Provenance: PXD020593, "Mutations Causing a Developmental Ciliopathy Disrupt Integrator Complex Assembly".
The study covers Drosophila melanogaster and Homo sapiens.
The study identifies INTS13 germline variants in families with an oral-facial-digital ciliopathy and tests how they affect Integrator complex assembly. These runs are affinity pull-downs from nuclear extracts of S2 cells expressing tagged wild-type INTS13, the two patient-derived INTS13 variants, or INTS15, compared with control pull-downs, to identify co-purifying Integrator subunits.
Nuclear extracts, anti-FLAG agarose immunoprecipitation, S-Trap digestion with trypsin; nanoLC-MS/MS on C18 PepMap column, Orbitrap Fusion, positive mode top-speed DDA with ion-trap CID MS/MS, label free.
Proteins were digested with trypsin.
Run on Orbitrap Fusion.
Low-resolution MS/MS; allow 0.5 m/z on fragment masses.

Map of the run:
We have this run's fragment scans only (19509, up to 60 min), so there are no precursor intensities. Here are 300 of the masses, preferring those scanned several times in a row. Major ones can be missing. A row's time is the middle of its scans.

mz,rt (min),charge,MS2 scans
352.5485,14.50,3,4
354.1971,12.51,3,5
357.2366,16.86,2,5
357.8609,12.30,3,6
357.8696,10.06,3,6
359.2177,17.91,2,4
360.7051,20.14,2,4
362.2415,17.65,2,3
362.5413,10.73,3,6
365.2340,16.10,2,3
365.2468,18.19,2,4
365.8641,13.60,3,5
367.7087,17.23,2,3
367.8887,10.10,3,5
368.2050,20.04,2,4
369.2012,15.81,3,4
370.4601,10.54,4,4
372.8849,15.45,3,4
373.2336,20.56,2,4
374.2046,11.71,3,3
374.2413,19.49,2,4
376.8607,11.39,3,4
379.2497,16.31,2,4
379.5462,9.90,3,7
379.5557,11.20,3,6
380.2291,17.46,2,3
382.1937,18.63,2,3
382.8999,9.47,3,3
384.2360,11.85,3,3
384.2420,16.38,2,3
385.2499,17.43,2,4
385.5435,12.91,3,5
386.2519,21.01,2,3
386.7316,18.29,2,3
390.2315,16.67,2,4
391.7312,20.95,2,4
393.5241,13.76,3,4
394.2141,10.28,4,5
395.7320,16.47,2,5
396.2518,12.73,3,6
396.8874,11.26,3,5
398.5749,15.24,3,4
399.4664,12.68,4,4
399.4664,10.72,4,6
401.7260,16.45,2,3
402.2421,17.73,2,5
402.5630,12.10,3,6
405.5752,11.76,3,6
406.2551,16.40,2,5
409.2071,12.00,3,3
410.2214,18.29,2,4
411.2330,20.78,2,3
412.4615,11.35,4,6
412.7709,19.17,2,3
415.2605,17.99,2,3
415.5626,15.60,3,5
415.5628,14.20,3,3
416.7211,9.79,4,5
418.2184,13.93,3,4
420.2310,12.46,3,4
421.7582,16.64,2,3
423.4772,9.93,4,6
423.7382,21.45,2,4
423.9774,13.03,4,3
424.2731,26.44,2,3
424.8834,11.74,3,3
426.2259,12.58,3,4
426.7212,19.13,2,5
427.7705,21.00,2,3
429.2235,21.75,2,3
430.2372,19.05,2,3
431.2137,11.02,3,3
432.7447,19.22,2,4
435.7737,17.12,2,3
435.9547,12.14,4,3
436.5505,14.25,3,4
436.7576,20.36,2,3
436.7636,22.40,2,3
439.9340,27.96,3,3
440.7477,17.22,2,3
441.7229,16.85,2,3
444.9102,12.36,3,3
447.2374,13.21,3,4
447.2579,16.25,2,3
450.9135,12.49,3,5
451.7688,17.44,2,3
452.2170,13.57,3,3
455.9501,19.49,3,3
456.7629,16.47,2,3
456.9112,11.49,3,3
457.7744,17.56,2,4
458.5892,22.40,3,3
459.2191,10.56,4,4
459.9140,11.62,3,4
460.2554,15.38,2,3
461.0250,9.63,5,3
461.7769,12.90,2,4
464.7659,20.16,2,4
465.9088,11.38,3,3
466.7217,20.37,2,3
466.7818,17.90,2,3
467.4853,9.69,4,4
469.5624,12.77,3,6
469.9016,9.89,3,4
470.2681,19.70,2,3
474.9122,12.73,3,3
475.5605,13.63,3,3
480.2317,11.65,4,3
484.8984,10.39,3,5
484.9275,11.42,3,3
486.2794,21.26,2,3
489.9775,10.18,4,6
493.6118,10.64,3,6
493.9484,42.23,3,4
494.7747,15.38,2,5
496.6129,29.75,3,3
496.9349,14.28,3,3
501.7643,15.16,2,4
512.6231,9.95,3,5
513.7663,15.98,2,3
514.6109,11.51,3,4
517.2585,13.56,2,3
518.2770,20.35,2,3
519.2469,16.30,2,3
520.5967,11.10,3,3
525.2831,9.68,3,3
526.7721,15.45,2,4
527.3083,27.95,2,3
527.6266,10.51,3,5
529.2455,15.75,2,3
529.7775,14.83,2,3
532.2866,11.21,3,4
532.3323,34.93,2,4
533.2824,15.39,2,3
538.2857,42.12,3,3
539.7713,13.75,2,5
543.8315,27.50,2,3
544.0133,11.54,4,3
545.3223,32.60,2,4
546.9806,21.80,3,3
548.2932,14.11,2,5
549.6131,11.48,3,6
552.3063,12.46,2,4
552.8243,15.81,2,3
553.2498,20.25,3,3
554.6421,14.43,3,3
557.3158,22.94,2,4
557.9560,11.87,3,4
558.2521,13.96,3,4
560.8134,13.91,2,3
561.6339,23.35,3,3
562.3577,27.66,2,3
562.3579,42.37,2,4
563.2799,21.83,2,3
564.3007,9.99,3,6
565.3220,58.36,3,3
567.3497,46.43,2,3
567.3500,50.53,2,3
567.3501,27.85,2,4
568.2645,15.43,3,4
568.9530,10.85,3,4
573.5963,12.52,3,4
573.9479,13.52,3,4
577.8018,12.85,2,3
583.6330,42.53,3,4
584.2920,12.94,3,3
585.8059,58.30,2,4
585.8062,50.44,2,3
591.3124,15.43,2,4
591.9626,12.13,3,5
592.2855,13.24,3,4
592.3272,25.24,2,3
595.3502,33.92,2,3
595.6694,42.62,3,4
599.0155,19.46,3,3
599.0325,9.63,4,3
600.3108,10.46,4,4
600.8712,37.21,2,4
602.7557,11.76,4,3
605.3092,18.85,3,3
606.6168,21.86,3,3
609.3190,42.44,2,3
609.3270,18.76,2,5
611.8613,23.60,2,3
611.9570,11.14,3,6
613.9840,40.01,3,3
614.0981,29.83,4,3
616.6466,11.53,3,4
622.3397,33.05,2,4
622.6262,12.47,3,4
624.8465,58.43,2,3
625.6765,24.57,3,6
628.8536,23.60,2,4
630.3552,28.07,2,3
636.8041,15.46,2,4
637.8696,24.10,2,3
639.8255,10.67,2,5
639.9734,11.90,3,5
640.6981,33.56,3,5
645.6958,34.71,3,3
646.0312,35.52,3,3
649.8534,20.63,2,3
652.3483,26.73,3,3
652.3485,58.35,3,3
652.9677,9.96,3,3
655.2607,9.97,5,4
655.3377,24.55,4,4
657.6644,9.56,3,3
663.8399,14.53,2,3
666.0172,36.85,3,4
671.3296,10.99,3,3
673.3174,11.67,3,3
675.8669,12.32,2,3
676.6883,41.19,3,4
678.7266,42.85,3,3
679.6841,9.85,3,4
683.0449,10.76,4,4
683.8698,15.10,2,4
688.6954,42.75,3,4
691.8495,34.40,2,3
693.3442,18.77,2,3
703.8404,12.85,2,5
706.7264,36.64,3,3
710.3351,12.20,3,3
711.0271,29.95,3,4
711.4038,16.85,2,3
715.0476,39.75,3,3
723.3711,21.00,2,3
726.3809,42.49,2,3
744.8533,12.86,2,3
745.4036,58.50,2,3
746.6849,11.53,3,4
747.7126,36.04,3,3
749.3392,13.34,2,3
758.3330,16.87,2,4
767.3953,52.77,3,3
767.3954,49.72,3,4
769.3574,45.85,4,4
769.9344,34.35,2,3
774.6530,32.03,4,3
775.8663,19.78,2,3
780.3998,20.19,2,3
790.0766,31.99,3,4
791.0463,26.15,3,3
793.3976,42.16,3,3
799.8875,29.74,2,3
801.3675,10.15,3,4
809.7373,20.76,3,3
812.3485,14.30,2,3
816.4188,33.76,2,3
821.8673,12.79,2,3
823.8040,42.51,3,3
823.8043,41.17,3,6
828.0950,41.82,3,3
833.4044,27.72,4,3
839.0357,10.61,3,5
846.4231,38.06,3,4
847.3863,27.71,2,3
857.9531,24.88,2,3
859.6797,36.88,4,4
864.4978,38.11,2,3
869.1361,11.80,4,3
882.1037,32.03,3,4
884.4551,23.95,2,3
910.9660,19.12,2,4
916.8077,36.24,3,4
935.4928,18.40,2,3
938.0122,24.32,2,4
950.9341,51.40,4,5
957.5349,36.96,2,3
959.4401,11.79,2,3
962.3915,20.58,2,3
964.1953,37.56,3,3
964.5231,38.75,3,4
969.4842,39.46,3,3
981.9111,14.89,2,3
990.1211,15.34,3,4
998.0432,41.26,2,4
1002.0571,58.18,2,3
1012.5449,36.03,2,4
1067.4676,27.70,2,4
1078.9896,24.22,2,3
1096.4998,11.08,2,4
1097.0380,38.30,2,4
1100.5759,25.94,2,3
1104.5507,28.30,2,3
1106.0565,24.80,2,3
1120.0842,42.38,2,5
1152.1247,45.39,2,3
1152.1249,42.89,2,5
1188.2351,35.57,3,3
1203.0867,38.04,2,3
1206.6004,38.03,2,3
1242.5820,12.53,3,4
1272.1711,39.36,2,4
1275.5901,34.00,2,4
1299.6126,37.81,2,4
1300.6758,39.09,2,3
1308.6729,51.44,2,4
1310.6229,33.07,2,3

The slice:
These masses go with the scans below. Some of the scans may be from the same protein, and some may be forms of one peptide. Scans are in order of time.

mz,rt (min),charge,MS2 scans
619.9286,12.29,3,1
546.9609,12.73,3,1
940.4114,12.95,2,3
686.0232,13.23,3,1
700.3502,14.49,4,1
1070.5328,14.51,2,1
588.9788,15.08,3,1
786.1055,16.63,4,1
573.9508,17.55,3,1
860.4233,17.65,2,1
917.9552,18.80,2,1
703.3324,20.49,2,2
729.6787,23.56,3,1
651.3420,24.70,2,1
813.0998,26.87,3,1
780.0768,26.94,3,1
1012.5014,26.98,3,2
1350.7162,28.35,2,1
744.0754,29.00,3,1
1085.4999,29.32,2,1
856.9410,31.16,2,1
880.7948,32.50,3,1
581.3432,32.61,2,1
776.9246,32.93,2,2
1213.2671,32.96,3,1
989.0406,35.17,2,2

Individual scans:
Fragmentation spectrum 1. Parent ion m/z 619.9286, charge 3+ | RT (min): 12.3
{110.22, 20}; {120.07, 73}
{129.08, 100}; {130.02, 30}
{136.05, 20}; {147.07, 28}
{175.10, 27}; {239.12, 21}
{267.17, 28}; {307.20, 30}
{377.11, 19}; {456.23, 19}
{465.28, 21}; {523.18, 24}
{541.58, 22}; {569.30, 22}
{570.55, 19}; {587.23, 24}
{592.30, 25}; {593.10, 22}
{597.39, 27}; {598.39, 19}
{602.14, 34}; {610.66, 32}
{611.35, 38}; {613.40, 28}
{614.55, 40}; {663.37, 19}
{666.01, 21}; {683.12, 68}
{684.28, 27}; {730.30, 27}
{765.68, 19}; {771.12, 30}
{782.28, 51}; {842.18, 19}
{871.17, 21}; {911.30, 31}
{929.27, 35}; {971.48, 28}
Putative peptide: THTQTSDASFVC[Carbamidomethyl]SEC[Carbamidomethyl]K
Reliability: very high, 99%
Labelled peaks:
mz,ion
110.22,H immonium
120.07,F immonium
129.08,y1-H2O
147.07,y1
239.12,b2
307.20,y2
465.28,b9 2+ or y7 2+
523.18,y4
569.30,b5
602.14,y10 2+
683.12,y5
684.28,y5 M+1
771.12,b7
782.28,y6
842.18,b8
911.30,b9-H2O or y7-H2O
929.27,y7

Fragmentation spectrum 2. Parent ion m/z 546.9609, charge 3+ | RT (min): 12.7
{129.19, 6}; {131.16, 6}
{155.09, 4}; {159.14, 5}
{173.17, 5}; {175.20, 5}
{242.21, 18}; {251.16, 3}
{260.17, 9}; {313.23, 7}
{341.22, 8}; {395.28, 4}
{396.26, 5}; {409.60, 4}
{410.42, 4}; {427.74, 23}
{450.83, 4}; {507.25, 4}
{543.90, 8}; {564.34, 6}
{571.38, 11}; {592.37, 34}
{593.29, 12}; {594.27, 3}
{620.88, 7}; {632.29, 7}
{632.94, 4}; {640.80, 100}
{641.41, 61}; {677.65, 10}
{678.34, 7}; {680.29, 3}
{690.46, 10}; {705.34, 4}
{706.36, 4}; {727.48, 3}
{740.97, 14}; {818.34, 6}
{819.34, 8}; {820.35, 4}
Putative peptide: SATVPGNAAQRPNLSR
Reliability: very high, 99%
Labelled peaks:
mz,ion
131.16,a2
159.14,b2
175.20,y1
242.21,b3-H2O
260.17,b3
427.74,y12 3+
592.37,y11 2+
632.94,b13 2+
640.80,y12 2+
690.46,y13 2+
740.97,y14 2+

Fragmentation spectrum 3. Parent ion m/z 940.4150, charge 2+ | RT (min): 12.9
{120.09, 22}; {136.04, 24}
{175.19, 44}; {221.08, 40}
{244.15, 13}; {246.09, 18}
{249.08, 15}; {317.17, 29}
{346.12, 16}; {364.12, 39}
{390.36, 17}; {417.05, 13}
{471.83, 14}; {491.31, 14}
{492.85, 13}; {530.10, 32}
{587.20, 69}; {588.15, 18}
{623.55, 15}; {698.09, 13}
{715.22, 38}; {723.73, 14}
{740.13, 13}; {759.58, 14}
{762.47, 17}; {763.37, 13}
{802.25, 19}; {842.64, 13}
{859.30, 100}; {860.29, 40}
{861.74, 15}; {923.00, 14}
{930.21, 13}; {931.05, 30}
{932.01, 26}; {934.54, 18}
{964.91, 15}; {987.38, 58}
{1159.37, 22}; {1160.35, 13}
Putative peptide: FTDADGNGN[Deamidated]GAGSQGGGVAAR
Reliability: very low, 35%
Next best: something unlisted (moderate, 65%)
Labelled peaks:
mz,ion
175.19,y1
221.08,a2
246.09,y2
249.08,b2
317.17,y3
346.12,b3-H2O
364.12,b3
417.05,b4-H2O
530.10,y6
587.20,y7
588.15,y7 M+1
715.22,y8
802.25,y9
859.30,y10
860.29,y10 M+1
930.21,y11
987.38,y12
1159.37,y14
1160.35,y14 M+1

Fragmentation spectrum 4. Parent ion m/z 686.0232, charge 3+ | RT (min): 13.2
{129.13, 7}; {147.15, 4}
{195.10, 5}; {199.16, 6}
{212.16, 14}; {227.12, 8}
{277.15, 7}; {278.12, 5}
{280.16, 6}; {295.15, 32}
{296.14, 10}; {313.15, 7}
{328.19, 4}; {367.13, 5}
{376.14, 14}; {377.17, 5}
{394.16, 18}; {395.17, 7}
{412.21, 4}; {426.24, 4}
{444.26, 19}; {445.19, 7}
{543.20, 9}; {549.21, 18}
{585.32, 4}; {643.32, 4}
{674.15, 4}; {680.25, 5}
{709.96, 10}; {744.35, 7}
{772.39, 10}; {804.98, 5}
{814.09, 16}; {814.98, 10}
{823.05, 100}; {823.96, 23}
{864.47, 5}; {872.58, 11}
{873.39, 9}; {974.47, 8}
Putative peptide: NPTVPETTNQTETAKPTVK
Reliability: very high, 99%
Labelled peaks:
mz,ion
129.13,y1-H2O
147.15,y1
195.10,b2-NH3
212.16,b2
295.15,b3-H2O
313.15,b3
394.16,b4-H2O
412.21,b4
426.24,y4-H2O
444.26,y4
445.19,y4 M+1
549.21,y15 3+
643.32,y6
680.25,prec-H2O 3+
709.96,y13 2+
744.35,y7
814.09,y15-H2O 2+
823.05,y15 2+
872.58,y16 2+
974.47,y9

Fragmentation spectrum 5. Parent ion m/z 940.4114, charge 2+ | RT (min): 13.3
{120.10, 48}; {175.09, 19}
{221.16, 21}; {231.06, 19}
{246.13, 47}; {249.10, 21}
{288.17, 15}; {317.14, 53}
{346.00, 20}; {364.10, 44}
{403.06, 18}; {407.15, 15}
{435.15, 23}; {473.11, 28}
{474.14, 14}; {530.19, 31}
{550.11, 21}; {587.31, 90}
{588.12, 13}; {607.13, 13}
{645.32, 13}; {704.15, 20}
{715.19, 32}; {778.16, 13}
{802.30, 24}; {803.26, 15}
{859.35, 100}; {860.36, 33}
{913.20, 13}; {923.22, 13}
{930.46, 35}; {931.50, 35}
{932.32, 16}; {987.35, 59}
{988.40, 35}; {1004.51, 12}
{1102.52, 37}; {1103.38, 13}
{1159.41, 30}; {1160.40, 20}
Putative peptide: FTDADGNGN[Deamidated]GAGSQGGGVAAR
Reliability: high, 95%
Labelled peaks:
mz,ion
175.09,y1
221.16,a2
231.06,b2-H2O
246.13,y2
249.10,b2
317.14,y3
346.00,b3-H2O
364.10,b3
407.15,a4
435.15,b4
473.11,y5
530.19,y6
550.11,b5
587.31,y7
588.12,y7 M+1
607.13,b6
704.15,b7-NH3
715.19,y8
778.16,b8
802.30,y9
803.26,y9 M+1
859.35,y10
860.36,y10 M+1
930.46,y11
931.50,prec-H2O 2+
987.35,y12
988.40,y12 M+1
1102.52,y13
1103.38,y13 M+1
1159.41,y14
1160.40,y14 M+1

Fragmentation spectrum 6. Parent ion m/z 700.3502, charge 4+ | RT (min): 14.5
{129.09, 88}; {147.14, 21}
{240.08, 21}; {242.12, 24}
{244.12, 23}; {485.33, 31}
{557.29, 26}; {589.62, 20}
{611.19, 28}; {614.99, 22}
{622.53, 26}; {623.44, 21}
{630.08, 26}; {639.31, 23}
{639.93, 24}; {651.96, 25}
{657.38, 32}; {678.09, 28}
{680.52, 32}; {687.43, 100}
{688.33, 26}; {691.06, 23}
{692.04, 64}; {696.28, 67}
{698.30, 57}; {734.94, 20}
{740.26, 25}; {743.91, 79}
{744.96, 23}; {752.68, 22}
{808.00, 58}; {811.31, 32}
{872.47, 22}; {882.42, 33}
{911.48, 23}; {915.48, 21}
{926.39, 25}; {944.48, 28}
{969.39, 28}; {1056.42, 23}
Putative peptide: KQAQSSKLDEEELQQSSAISEHTPK
Reliability: very high, 99%
Labelled peaks:
mz,ion
129.09,b2 2+ or y1-H2O
147.14,y1
240.08,b2-NH3
244.12,y2
485.33,y9 2+
611.19,y5
630.08,b6
639.93,b17 3+
687.43,b12 2+
698.30,y6
734.94,b13-H2O 2+
740.26,b7-H2O
743.91,b13 2+
752.68,y20 3+
808.00,b14 2+
811.31,y7
882.42,y8
915.48,b16 2+
969.39,y9
1056.42,y10

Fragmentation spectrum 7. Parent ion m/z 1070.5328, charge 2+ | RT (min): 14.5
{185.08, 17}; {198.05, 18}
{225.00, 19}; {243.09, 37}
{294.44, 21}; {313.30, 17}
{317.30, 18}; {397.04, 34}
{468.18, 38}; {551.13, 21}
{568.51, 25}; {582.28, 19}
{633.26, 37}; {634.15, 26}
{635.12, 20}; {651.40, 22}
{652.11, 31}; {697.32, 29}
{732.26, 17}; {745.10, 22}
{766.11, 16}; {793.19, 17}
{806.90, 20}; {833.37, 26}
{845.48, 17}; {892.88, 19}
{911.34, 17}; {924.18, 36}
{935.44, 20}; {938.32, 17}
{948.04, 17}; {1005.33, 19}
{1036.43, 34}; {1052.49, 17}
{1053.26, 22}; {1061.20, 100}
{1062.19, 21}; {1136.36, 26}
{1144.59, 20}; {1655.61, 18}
Putative peptide: QNNGATTSAGTTTTTVGNTTIK isolated at M+1
Reliability: high, 90%
Labelled peaks:
mz,ion
225.00,b2-H2O
243.09,b2
397.04,b4-NH3
468.18,b5-NH3
633.26,y6
732.26,y7
833.37,y8
845.48,b9
1061.20,prec-H2O 2+
1136.36,y11

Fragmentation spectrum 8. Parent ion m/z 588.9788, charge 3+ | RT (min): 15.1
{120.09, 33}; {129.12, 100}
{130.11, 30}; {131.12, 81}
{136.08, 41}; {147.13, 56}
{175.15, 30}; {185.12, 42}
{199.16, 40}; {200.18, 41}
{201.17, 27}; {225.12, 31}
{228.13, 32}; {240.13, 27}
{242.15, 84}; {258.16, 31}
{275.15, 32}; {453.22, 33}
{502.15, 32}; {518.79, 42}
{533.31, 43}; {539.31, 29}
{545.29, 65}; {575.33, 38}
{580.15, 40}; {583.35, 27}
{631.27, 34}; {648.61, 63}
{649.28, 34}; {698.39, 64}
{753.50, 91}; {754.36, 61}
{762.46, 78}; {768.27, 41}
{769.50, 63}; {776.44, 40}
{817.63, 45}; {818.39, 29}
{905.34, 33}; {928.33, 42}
Putative peptide: LQQVFLMHHEQVQK
Reliability: very high, 99%
Labelled peaks:
mz,ion
120.09,F immonium
129.12,y1-H2O
147.13,y1
242.15,b2
275.15,y2
453.22,y7 2+
502.15,y4
518.79,y8 2+
575.33,y9 2+
583.35,prec-H2O 3+
631.27,y5
648.61,y10 2+
698.39,y11 2+
762.46,y12 2+
768.27,y6
905.34,y7

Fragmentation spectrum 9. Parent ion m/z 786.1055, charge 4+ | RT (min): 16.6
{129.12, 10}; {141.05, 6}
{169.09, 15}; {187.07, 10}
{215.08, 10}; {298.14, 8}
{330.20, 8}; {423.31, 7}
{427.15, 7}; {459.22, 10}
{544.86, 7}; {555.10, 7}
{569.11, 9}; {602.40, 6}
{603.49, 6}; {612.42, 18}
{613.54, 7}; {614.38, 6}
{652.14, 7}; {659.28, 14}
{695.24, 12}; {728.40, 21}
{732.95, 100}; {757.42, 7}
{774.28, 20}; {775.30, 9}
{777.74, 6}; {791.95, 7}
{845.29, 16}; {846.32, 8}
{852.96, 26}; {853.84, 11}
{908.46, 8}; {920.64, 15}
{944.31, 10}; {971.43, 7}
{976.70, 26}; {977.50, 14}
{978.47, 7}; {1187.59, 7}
Putative peptide: VDPAEEKPQWKEPESSTDNEADAEHFR
Reliability: very high, 99%
Labelled peaks:
mz,ion
187.07,a2
215.08,b2
330.20,y5 2+
423.31,y7 2+
459.22,y3
544.86,y9 2+
569.11,y15 3+
602.40,y10 2+
659.28,y5
757.42,y6-NH3
774.28,y6
775.30,y6 M+1
791.95,y20 3+
845.29,y7
846.32,y7 M+1
852.96,y15 2+
908.46,y16-H2O 2+
920.64,y23 3+
944.31,y24 3+
976.70,y25 3+

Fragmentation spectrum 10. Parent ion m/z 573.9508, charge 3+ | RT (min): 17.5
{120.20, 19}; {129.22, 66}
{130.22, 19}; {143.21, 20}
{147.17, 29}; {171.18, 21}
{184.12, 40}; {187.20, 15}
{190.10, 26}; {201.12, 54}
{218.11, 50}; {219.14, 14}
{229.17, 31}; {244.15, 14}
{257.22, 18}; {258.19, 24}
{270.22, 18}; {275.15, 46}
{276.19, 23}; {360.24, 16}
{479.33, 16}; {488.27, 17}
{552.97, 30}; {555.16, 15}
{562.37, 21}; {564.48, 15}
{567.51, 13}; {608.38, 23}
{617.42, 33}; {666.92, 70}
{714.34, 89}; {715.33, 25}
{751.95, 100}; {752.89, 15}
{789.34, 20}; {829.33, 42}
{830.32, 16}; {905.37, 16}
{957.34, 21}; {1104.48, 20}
Putative peptide: GC[Carbamidomethyl]GIVEFKDPENVQK
Reliability: very high, 99%
Labelled peaks:
mz,ion
120.20,F immonium
147.17,y1
190.10,a2
218.11,b2
257.22,y2-H2O or b3-H2O
258.19,y2-NH3
275.15,y2 or b3
360.24,a4
479.33,y8 2+
488.27,y4
552.97,y9 2+
555.16,y14 3+
617.42,y5 or y10 2+
666.92,y11 2+
714.34,y6
715.33,y6 M+1
751.95,y13 2+
829.33,y7
830.32,y7 M+1
957.34,y8
1104.48,y9

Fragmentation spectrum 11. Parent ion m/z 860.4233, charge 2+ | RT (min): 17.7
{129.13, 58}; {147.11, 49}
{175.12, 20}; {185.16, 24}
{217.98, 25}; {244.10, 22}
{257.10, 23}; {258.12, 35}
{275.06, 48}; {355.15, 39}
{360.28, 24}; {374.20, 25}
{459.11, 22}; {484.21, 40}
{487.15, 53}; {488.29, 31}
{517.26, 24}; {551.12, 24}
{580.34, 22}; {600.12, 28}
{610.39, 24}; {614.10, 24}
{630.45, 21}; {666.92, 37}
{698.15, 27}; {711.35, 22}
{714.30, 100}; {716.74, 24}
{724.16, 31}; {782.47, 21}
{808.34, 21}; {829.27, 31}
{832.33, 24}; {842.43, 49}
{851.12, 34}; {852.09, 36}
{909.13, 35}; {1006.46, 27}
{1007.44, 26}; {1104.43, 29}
The same neutral mass as scan 10, at another charge and at about the same time. Shared peaks include scan 10's b2, y1, y6, y7, y9 and y11 2+.
Putative peptide: GC[Carbamidomethyl]GIVEFKDPENVQK
Reliability: very high, 99%
Labelled peaks:
mz,ion
147.11,y1
217.98,b2
257.10,y2-H2O or b3-H2O
275.06,y2 or b3
360.28,a4
374.20,y3
459.11,a5
487.15,b5
600.12,y5-NH3
666.92,y11 2+
714.30,y6
829.27,y7
832.33,y14 2+
851.12,prec-H2O 2+
1006.46,b9
1104.43,y9

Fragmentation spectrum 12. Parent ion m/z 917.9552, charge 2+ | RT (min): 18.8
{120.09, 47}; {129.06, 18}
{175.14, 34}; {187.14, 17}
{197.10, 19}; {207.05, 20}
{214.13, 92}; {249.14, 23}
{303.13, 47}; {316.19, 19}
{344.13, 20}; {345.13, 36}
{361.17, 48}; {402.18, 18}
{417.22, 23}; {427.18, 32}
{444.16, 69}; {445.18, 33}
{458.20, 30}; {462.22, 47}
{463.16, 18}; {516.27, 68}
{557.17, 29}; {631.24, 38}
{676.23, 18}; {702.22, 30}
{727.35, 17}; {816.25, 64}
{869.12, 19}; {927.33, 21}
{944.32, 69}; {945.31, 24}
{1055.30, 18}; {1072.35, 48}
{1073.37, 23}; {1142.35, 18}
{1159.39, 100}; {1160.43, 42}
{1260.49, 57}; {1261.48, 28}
Putative peptide: VNFTITSQQNADNVQR
Reliability: very high, 99%
Labelled peaks:
mz,ion
120.09,F immonium
175.14,y1
197.10,b2-NH3
214.13,b2
303.13,y2
344.13,b3-NH3
361.17,b3
402.18,y3
444.16,b4-H2O
462.22,b4
463.16,b4 M+1
516.27,y4
557.17,b5-H2O
631.24,y5
676.23,b6
702.22,y6
816.25,y7
927.33,y8-NH3
944.32,y8
945.31,y8 M+1
1055.30,y9-NH3
1072.35,y9
1073.37,y9 M+1
1142.35,y10-NH3
1159.39,y10
1160.43,y10 M+1
1260.49,y11
1261.48,y11 M+1

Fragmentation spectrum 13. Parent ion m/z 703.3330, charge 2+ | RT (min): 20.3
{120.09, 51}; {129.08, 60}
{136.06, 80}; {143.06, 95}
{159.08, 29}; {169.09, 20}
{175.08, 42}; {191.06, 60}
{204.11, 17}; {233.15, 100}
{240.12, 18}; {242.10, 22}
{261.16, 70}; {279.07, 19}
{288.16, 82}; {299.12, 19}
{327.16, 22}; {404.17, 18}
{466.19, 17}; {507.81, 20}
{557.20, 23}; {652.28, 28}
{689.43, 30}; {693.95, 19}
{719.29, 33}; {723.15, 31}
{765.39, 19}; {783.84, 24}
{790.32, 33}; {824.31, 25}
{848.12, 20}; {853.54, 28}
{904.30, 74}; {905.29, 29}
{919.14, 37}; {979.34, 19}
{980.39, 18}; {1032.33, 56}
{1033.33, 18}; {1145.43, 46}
Putative peptide: TGEADADGWVTVGK
Reliability: high, 90%
Labelled peaks:
mz,ion
129.08,y1-H2O
204.11,y2
288.16,b3
404.17,y4
689.43,y6

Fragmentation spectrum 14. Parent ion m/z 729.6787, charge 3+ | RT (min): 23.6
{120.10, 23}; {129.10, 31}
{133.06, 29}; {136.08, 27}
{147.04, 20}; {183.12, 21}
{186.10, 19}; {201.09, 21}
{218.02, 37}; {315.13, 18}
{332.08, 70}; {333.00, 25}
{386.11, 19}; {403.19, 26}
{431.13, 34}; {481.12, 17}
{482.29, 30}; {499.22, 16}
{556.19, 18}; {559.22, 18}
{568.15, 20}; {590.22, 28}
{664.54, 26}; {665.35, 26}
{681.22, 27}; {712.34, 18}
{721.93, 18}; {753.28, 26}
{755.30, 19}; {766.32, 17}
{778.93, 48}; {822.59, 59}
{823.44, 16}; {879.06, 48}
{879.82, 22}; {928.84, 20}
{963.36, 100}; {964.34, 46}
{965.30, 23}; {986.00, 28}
Putative peptide: C[Carbamidomethyl]GNVISPMHDIPLYANEEK
Reliability: very high, 99%
Labelled peaks:
mz,ion
129.10,y1-H2O
133.06,a1
136.08,Y immonium
147.04,y1
218.02,b2
315.13,b3-NH3
332.08,b3
431.13,b4
482.29,y8 2+
499.22,b9 2+
556.19,b10 2+
590.22,y5
753.28,y6
778.93,y13 2+
822.59,y14 2+
879.06,y15 2+
928.84,y16 2+
963.36,y8
964.34,y8 M+1

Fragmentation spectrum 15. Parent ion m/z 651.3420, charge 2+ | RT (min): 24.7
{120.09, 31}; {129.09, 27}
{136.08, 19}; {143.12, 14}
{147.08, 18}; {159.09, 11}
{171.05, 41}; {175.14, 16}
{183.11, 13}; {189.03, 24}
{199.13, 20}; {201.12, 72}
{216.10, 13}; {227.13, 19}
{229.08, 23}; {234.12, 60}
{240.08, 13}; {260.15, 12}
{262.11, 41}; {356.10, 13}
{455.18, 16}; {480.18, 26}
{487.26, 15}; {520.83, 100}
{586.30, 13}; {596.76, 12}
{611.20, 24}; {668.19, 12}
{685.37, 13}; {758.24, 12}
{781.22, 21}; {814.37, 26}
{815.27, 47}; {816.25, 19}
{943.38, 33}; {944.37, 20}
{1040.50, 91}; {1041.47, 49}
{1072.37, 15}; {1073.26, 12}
Putative peptide: C[Carbamidomethyl]TPEEVVNILK
Reliability: very high, 99%
Labelled peaks:
mz,ion
129.09,y1-H2O
147.08,y1
234.12,a2
260.15,y2
262.11,b2
356.10,y3-NH3
487.26,y4
520.83,y9 2+
586.30,y5
685.37,y6
814.37,y7
815.27,b7
816.25,b7 M+1
943.38,y8
944.37,y8 M+1
1040.50,y9
1041.47,y9 M+1

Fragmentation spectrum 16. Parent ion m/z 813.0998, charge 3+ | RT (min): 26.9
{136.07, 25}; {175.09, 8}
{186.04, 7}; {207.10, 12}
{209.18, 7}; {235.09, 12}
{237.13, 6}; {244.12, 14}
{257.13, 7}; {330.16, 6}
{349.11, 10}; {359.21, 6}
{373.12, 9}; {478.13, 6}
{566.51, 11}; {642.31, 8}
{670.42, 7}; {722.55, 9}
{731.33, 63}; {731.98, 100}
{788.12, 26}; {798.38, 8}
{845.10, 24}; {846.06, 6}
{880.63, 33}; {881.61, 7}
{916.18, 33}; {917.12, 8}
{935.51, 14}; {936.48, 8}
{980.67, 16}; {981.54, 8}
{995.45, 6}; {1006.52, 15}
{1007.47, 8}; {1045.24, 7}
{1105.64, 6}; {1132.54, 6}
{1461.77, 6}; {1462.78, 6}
Putative peptide: YANEEAANLPGTTVAHQLVVAIR
Reliability: very high, 99%
Labelled peaks:
mz,ion
136.07,Y immonium
175.09,y1
207.10,a2
235.09,b2
349.11,b3
359.21,y3
478.13,b4
670.42,y6
722.55,y14-H2O 2+
731.33,y14 2+
788.12,y15 2+
798.38,y7
845.10,y16 2+
880.63,y17 2+
916.18,y18 2+
935.51,y8
936.48,y8 M+1
980.67,y19 2+
1006.52,y9
1007.47,y9 M+1
1045.24,y20 2+
1105.64,y10
1132.54,b22 2+
1461.77,y14
1462.78,y14 M+1

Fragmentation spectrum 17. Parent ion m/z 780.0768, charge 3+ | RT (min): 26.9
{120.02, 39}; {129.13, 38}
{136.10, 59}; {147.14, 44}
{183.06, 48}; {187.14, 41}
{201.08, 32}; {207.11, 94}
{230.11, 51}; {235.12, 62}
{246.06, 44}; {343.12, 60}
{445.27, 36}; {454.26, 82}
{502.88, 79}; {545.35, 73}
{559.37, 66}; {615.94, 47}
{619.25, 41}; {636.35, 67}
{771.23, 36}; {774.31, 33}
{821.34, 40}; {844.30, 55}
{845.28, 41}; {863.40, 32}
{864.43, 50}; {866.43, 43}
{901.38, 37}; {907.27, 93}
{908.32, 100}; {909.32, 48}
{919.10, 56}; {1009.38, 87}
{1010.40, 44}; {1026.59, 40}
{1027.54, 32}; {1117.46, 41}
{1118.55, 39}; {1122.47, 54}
Putative peptide: C[Carbamidomethyl]IAVHPTQPLVLTSSDDMLIK
Reliability: very high, 99%
Labelled peaks:
mz,ion
147.14,y1
246.06,a2
454.26,b8 2+
502.88,b9 2+
559.37,b10 2+
619.25,y5
774.31,prec-H2O 3+
821.34,y7
907.27,b8
908.32,y8
909.32,y8 M+1
1009.38,y9
1010.40,y9 M+1
1117.46,b10
1122.47,y10

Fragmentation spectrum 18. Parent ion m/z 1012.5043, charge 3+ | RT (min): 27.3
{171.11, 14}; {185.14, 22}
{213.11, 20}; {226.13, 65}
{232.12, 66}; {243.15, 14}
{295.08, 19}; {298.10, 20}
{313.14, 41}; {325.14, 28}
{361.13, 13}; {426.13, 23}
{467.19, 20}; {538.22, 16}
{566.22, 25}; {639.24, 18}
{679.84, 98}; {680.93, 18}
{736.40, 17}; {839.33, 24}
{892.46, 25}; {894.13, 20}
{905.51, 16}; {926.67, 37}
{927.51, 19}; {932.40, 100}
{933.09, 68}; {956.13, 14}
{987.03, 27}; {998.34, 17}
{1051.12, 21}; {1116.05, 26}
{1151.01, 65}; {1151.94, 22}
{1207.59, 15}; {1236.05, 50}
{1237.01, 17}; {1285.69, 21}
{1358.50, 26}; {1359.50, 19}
Putative peptide: LVEPAETVSPASAPSQLPAGDQDADLDTLK
Reliability: high, 90%
Labelled peaks:
mz,ion
185.14,a2
213.11,b2
243.15,y2-NH3
295.08,y5 2+
361.13,y3
639.24,b6
679.84,y13 2+
736.40,y14 2+
839.33,b8 or b17 2+
892.46,y17 2+
926.67,b9
927.51,b9 M+1
1358.50,y13
1359.50,y13 M+1

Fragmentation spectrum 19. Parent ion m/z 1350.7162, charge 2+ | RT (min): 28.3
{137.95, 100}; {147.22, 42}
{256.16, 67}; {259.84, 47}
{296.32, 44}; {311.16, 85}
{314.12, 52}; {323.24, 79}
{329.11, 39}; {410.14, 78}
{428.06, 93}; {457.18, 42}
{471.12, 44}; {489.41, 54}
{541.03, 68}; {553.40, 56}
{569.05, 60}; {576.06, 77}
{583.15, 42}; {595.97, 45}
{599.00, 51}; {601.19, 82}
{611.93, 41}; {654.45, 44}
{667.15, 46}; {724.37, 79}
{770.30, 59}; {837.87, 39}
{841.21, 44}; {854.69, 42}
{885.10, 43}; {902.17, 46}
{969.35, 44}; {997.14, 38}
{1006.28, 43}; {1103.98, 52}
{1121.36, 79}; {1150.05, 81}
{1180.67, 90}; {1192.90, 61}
Putative peptide: LSQVLMQPTAAVGTSGVSALNVSPTSGK
Reliability: high, 90%
Labelled peaks:
mz,ion
329.11,b3
428.06,b4
541.03,b5
576.06,y6
902.17,y9

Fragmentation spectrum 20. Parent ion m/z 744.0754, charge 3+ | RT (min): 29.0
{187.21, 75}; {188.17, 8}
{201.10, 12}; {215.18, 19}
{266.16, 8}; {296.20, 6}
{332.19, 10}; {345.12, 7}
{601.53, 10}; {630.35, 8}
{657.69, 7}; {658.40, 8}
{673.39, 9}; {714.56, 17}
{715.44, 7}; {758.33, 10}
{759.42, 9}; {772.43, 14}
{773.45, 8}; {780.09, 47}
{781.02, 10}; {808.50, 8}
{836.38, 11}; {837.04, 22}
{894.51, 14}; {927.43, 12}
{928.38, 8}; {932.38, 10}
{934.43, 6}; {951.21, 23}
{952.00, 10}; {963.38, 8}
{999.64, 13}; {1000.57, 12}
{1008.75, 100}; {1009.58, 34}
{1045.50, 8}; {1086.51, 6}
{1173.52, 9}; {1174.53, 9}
Putative peptide: MAAAGVTAKAGGGTSAAAASLIRAR
Reliability: high, 90%
Labelled peaks:
mz,ion
345.12,b4
673.39,b8
758.33,b19 2+
934.43,y21-H2O 2+
999.64,y10
1086.51,y11

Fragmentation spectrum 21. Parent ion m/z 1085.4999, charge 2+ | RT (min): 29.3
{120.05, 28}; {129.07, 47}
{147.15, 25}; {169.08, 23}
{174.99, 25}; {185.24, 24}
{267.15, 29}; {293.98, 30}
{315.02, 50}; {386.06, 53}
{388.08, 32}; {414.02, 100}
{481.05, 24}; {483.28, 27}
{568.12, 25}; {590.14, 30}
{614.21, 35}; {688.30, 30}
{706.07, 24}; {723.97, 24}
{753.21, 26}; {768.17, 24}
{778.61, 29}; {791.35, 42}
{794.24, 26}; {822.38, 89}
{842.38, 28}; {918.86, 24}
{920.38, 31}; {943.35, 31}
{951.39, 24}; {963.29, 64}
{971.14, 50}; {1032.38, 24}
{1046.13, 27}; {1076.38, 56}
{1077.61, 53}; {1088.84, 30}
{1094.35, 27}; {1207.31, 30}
Compared with scan 14, the neutral mass is about 17.03 Da lighter. The peaks in common include that scan's y1, y5, y6, y8, y13 2+ and y14 2+. Moved by the same mass: scan 14's b3 to 315.02, b4 to 414.02.
Putative peptide: C[Pyro-carbamidomethyl]GNVISPMHDIPLYANEEK
Reliability: moderate, 70%
Next best: something unlisted (very low, 30%)
Labelled peaks:
mz,ion
129.07,y1-H2O
147.15,y1
315.02,b3
386.06,a4
414.02,b4
590.14,y5
614.21,b6
753.21,y6
778.61,y13 2+
822.38,y14 2+
842.38,b8
951.39,a9
963.29,y8
1094.35,b10
1207.31,b11

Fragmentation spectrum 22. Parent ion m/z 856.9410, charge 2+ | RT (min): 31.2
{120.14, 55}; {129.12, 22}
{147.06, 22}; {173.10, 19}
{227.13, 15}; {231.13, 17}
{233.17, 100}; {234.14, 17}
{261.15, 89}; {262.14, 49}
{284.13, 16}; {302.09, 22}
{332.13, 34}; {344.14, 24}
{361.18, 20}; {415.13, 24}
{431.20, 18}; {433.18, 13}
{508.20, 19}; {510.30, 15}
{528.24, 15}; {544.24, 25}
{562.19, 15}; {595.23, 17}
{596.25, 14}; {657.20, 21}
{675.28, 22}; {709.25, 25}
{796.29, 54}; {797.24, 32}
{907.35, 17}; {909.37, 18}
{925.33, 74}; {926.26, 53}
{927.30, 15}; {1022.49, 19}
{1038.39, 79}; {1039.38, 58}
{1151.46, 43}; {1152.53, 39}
Putative peptide: LFATELLESNSFVDK
Reliability: very high, 99%
Labelled peaks:
mz,ion
120.14,F immonium
129.12,y1-H2O
147.06,y1
233.17,a2
261.15,b2
332.13,b3
344.14,y3-NH3
361.18,y3
415.13,b4-H2O
433.18,b4
508.20,y4
544.24,b5-H2O
562.19,b5
595.23,y5
657.20,b6-H2O
675.28,b6
709.25,y6
796.29,y7
797.24,y7 M+1
907.35,y8-H2O
925.33,y8
926.26,y8 M+1
1038.39,y9
1039.38,y9 M+1
1151.46,y10
1152.53,y10 M+1

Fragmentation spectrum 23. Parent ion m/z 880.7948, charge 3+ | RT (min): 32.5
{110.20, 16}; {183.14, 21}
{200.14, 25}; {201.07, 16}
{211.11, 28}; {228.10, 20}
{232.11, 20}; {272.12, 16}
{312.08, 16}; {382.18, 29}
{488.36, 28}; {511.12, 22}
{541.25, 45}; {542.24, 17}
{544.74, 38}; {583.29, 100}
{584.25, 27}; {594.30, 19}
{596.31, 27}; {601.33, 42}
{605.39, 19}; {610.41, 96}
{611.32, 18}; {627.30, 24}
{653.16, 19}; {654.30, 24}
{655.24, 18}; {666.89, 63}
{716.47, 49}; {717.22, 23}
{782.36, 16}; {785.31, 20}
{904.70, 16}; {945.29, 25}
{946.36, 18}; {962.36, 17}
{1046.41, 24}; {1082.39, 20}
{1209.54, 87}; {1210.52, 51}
Putative peptide: IMHEIDELTHIVPDVISDPTLPR
Reliability: high, 90%
Labelled peaks:
mz,ion
272.12,y2
382.18,b3
511.12,b4
583.29,y5
584.25,y5 M+1
596.31,y11-H2O 2+ or a5
605.39,y11 2+
610.41,b10 2+
666.89,b11 2+
716.47,b12 2+
785.31,y7
1082.39,b9
1209.54,y11
1210.52,y11 M+1

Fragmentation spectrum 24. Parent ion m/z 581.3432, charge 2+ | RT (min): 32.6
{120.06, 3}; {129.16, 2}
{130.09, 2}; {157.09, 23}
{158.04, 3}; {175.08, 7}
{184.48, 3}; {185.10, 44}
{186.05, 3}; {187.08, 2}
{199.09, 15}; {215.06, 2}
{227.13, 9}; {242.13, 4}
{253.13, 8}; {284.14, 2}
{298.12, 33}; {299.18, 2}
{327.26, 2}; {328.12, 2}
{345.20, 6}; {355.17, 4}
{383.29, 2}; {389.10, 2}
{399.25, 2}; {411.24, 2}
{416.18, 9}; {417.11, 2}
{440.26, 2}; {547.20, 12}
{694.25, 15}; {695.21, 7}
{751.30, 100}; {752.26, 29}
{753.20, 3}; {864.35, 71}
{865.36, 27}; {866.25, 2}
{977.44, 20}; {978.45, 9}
Putative peptide: ALILGFMAGLR
Reliability: very high, 99%
Labelled peaks:
mz,ion
120.06,F immonium
157.09,a2
175.08,y1
185.10,b2
298.12,b3
327.26,y3-H2O
345.20,y3
383.29,a4
399.25,y4-NH3
411.24,b4
416.18,y4
417.11,y4 M+1
440.26,a5
547.20,y5
694.25,y6
695.21,y6 M+1
751.30,y7
752.26,y7 M+1
864.35,y8
865.36,y8 M+1
977.44,y9
978.45,y9 M+1

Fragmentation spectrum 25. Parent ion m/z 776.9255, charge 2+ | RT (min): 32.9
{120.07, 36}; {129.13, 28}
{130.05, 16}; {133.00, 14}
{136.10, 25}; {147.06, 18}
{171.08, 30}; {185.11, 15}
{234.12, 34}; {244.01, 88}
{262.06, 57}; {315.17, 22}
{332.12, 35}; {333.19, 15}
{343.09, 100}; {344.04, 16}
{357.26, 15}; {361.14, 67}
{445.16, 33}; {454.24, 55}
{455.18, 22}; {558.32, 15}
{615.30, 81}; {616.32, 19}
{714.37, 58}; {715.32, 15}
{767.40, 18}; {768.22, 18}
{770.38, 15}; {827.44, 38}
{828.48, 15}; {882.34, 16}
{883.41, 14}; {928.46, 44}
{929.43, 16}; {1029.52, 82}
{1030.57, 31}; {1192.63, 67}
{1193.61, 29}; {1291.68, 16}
Putative peptide: C[Carbamidomethyl]TVYTTLVGLLNAK
Reliability: very high, 99%
Labelled peaks:
mz,ion
133.00,a1
136.10,Y immonium
147.06,y1
234.12,a2
244.01,b2-H2O
262.06,b2
315.17,y3-NH3
332.12,y3
343.09,b3-H2O
361.14,b3
445.16,y4
558.32,y5
615.30,y6
616.32,y6 M+1
714.37,y7
715.32,y7 M+1
827.44,y8
828.48,y8 M+1
928.46,y9
929.43,y9 M+1
1029.52,y10
1030.57,y10 M+1
1192.63,y11
1193.61,y11 M+1
1291.68,y12

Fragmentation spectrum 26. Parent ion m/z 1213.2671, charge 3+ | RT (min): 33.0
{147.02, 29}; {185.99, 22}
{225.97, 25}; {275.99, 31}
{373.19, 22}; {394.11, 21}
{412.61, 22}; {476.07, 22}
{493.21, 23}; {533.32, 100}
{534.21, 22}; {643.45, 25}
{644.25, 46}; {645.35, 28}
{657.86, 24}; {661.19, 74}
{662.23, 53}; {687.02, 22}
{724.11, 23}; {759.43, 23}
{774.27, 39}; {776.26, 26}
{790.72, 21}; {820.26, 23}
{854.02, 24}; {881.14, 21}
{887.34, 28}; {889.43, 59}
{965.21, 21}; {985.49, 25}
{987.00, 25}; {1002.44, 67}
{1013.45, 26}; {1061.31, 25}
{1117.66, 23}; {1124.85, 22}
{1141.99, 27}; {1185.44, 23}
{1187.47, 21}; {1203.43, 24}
Putative peptide: KGEFNTVLLTVEGPQFC[Carbamidomethyl]QGIDC[Carbamidomethyl]QELIQGSLEK
Reliability: high, 90%
Labelled peaks:
mz,ion
147.02,y1
185.99,b2
275.99,y2
476.07,y4
533.32,y5
534.21,y5 M+1
661.19,y6
774.27,y7
776.26,b7
881.14,b16 2+
887.34,y8
889.43,b8
985.49,b9-NH3
1002.44,b9
1013.45,y17 2+
1185.44,b11-NH3

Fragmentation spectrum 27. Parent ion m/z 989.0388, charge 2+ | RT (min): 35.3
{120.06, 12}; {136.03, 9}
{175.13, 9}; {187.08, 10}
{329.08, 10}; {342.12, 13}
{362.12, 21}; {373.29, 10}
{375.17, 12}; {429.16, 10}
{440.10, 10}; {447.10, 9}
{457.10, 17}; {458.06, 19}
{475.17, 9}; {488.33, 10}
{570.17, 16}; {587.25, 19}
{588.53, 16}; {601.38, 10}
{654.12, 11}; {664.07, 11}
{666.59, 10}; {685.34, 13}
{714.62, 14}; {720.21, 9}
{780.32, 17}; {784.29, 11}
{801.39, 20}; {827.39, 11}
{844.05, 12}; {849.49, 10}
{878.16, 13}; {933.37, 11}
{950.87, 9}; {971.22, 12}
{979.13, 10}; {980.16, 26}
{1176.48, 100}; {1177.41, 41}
Putative peptide: TLFLLNVPPYVTEDSLR
Reliability: high, 90%
Labelled peaks:
mz,ion
120.06,F immonium
136.03,Y immonium
175.13,y1
187.08,a2
362.12,b3
375.17,y3
475.17,b4
685.34,b6-NH3
720.21,y6
784.29,b7-NH3
801.39,b7
980.16,prec-H2O 2+
1176.48,y10
1177.41,y10 M+1

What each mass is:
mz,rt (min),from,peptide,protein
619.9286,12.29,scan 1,THTQTSDASFVC[Carbamidomethyl]SEC[Carbamidomethyl]K,pita
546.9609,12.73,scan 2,SATVPGNAAQRPNLSR,Nelf-A
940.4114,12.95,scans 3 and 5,FTDADGNGN[Deamidated]GAGSQGGGVAAR,rump
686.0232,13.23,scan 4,NPTVPETTNQTETAKPTVK,dup
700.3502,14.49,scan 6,KQAQSSKLDEEELQQSSAISEHTPK,dup
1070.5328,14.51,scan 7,QNNGATTSAGTTTTTVGNTTIK isolated at M+1,Nelf-A
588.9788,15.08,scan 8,LQQVFLMHHEQVQK,Cbp80
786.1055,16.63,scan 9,VDPAEEKPQWKEPESSTDNEADAEHFR,Nap1
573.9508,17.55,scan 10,GC[Carbamidomethyl]GIVEFKDPENVQK,rump
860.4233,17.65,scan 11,GC[Carbamidomethyl]GIVEFKDPENVQK,rump
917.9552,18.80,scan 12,VNFTITSQQNADNVQR,dup
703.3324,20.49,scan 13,TGEADADGWVTVGK,Rrp7
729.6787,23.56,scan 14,C[Carbamidomethyl]GNVISPMHDIPLYANEEK,Nurf-38
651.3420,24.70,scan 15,C[Carbamidomethyl]TPEEVVNILK,Cbp80
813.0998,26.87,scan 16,YANEEAANLPGTTVAHQLVVAIR,Cbp80
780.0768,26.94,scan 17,C[Carbamidomethyl]IAVHPTQPLVLTSSDDMLIK,beta'COP
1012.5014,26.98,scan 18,LVEPAETVSPASAPSQLPAGDQDADLDTLK,dup
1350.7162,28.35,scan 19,LSQVLMQPTAAVGTSGVSALNVSPTSGK,Nelf-A
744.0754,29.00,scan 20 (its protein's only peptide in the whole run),MAAAGVTAKAGGGTSAAAASLIRAR,Uncharacterized protein FLJ37310 (Q8N1X5) (rests on one peptide)
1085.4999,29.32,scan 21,C[Pyro-carbamidomethyl]GNVISPMHDIPLYANEEK (uncertain),"Nurf-38, if the peptide is right"
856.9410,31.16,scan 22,LFATELLESNSFVDK,HIPP1
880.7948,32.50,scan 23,IMHEIDELTHIVPDVISDPTLPR,Polr2I
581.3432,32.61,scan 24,ALILGFMAGLR,Nelf-A
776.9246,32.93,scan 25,C[Carbamidomethyl]TVYTTLVGLLNAK,Cbp80
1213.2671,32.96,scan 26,KGEFNTVLLTVEGPQFC[Carbamidomethyl]QGIDC[Carbamidomethyl]QELIQGSLEK,HIPP1
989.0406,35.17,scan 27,TLFLLNVPPYVTEDSLR,Rrp7

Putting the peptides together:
- Scans 2, 7, 19 and 24: 4 peptides of Negative elongation factor A (Nelf-A, Q86NP2, Drosophila melanogaster). These scans cover residues 231-246, 492-513, 887-914 and 1179-1189 of its 1251 residues.
- Scans 4, 6, 12 and 18: 4 peptides of Double parked, isoform A (dup, Q7JVY2, Drosophila melanogaster). These scans cover residues 29-58, 114-154 and 583-601 of its 743 residues.
- Scans 5, 10 and 11: 2 peptides of FI21236p1 (rump, Q9VHC7, Drosophila melanogaster). These scans cover residues 28-48 and 99-113 of its 632 residues. Scan 3 may belong here too.
- Scans 8, 15, 16 and 25: 4 peptides of Nuclear cap-binding protein subunit 1 (Cbp80, Q7K4N3, Drosophila melanogaster). These scans cover residues 86-99, 490-512, 515-525 and 757-770 of its 800 residues.
- Scans 13 and 27: 2 peptides of LD29822p (Rrp7, Q9VMJ1, Drosophila melanogaster). These scans cover residues 43-59 and 181-194 of its 266 residues.
- Scans 22 and 26: 2 peptides of FI23914p1 (HIPP1, Q9VPB0, Drosophila melanogaster). These scans cover residues 713-744 and 838-852 of its 926 residues.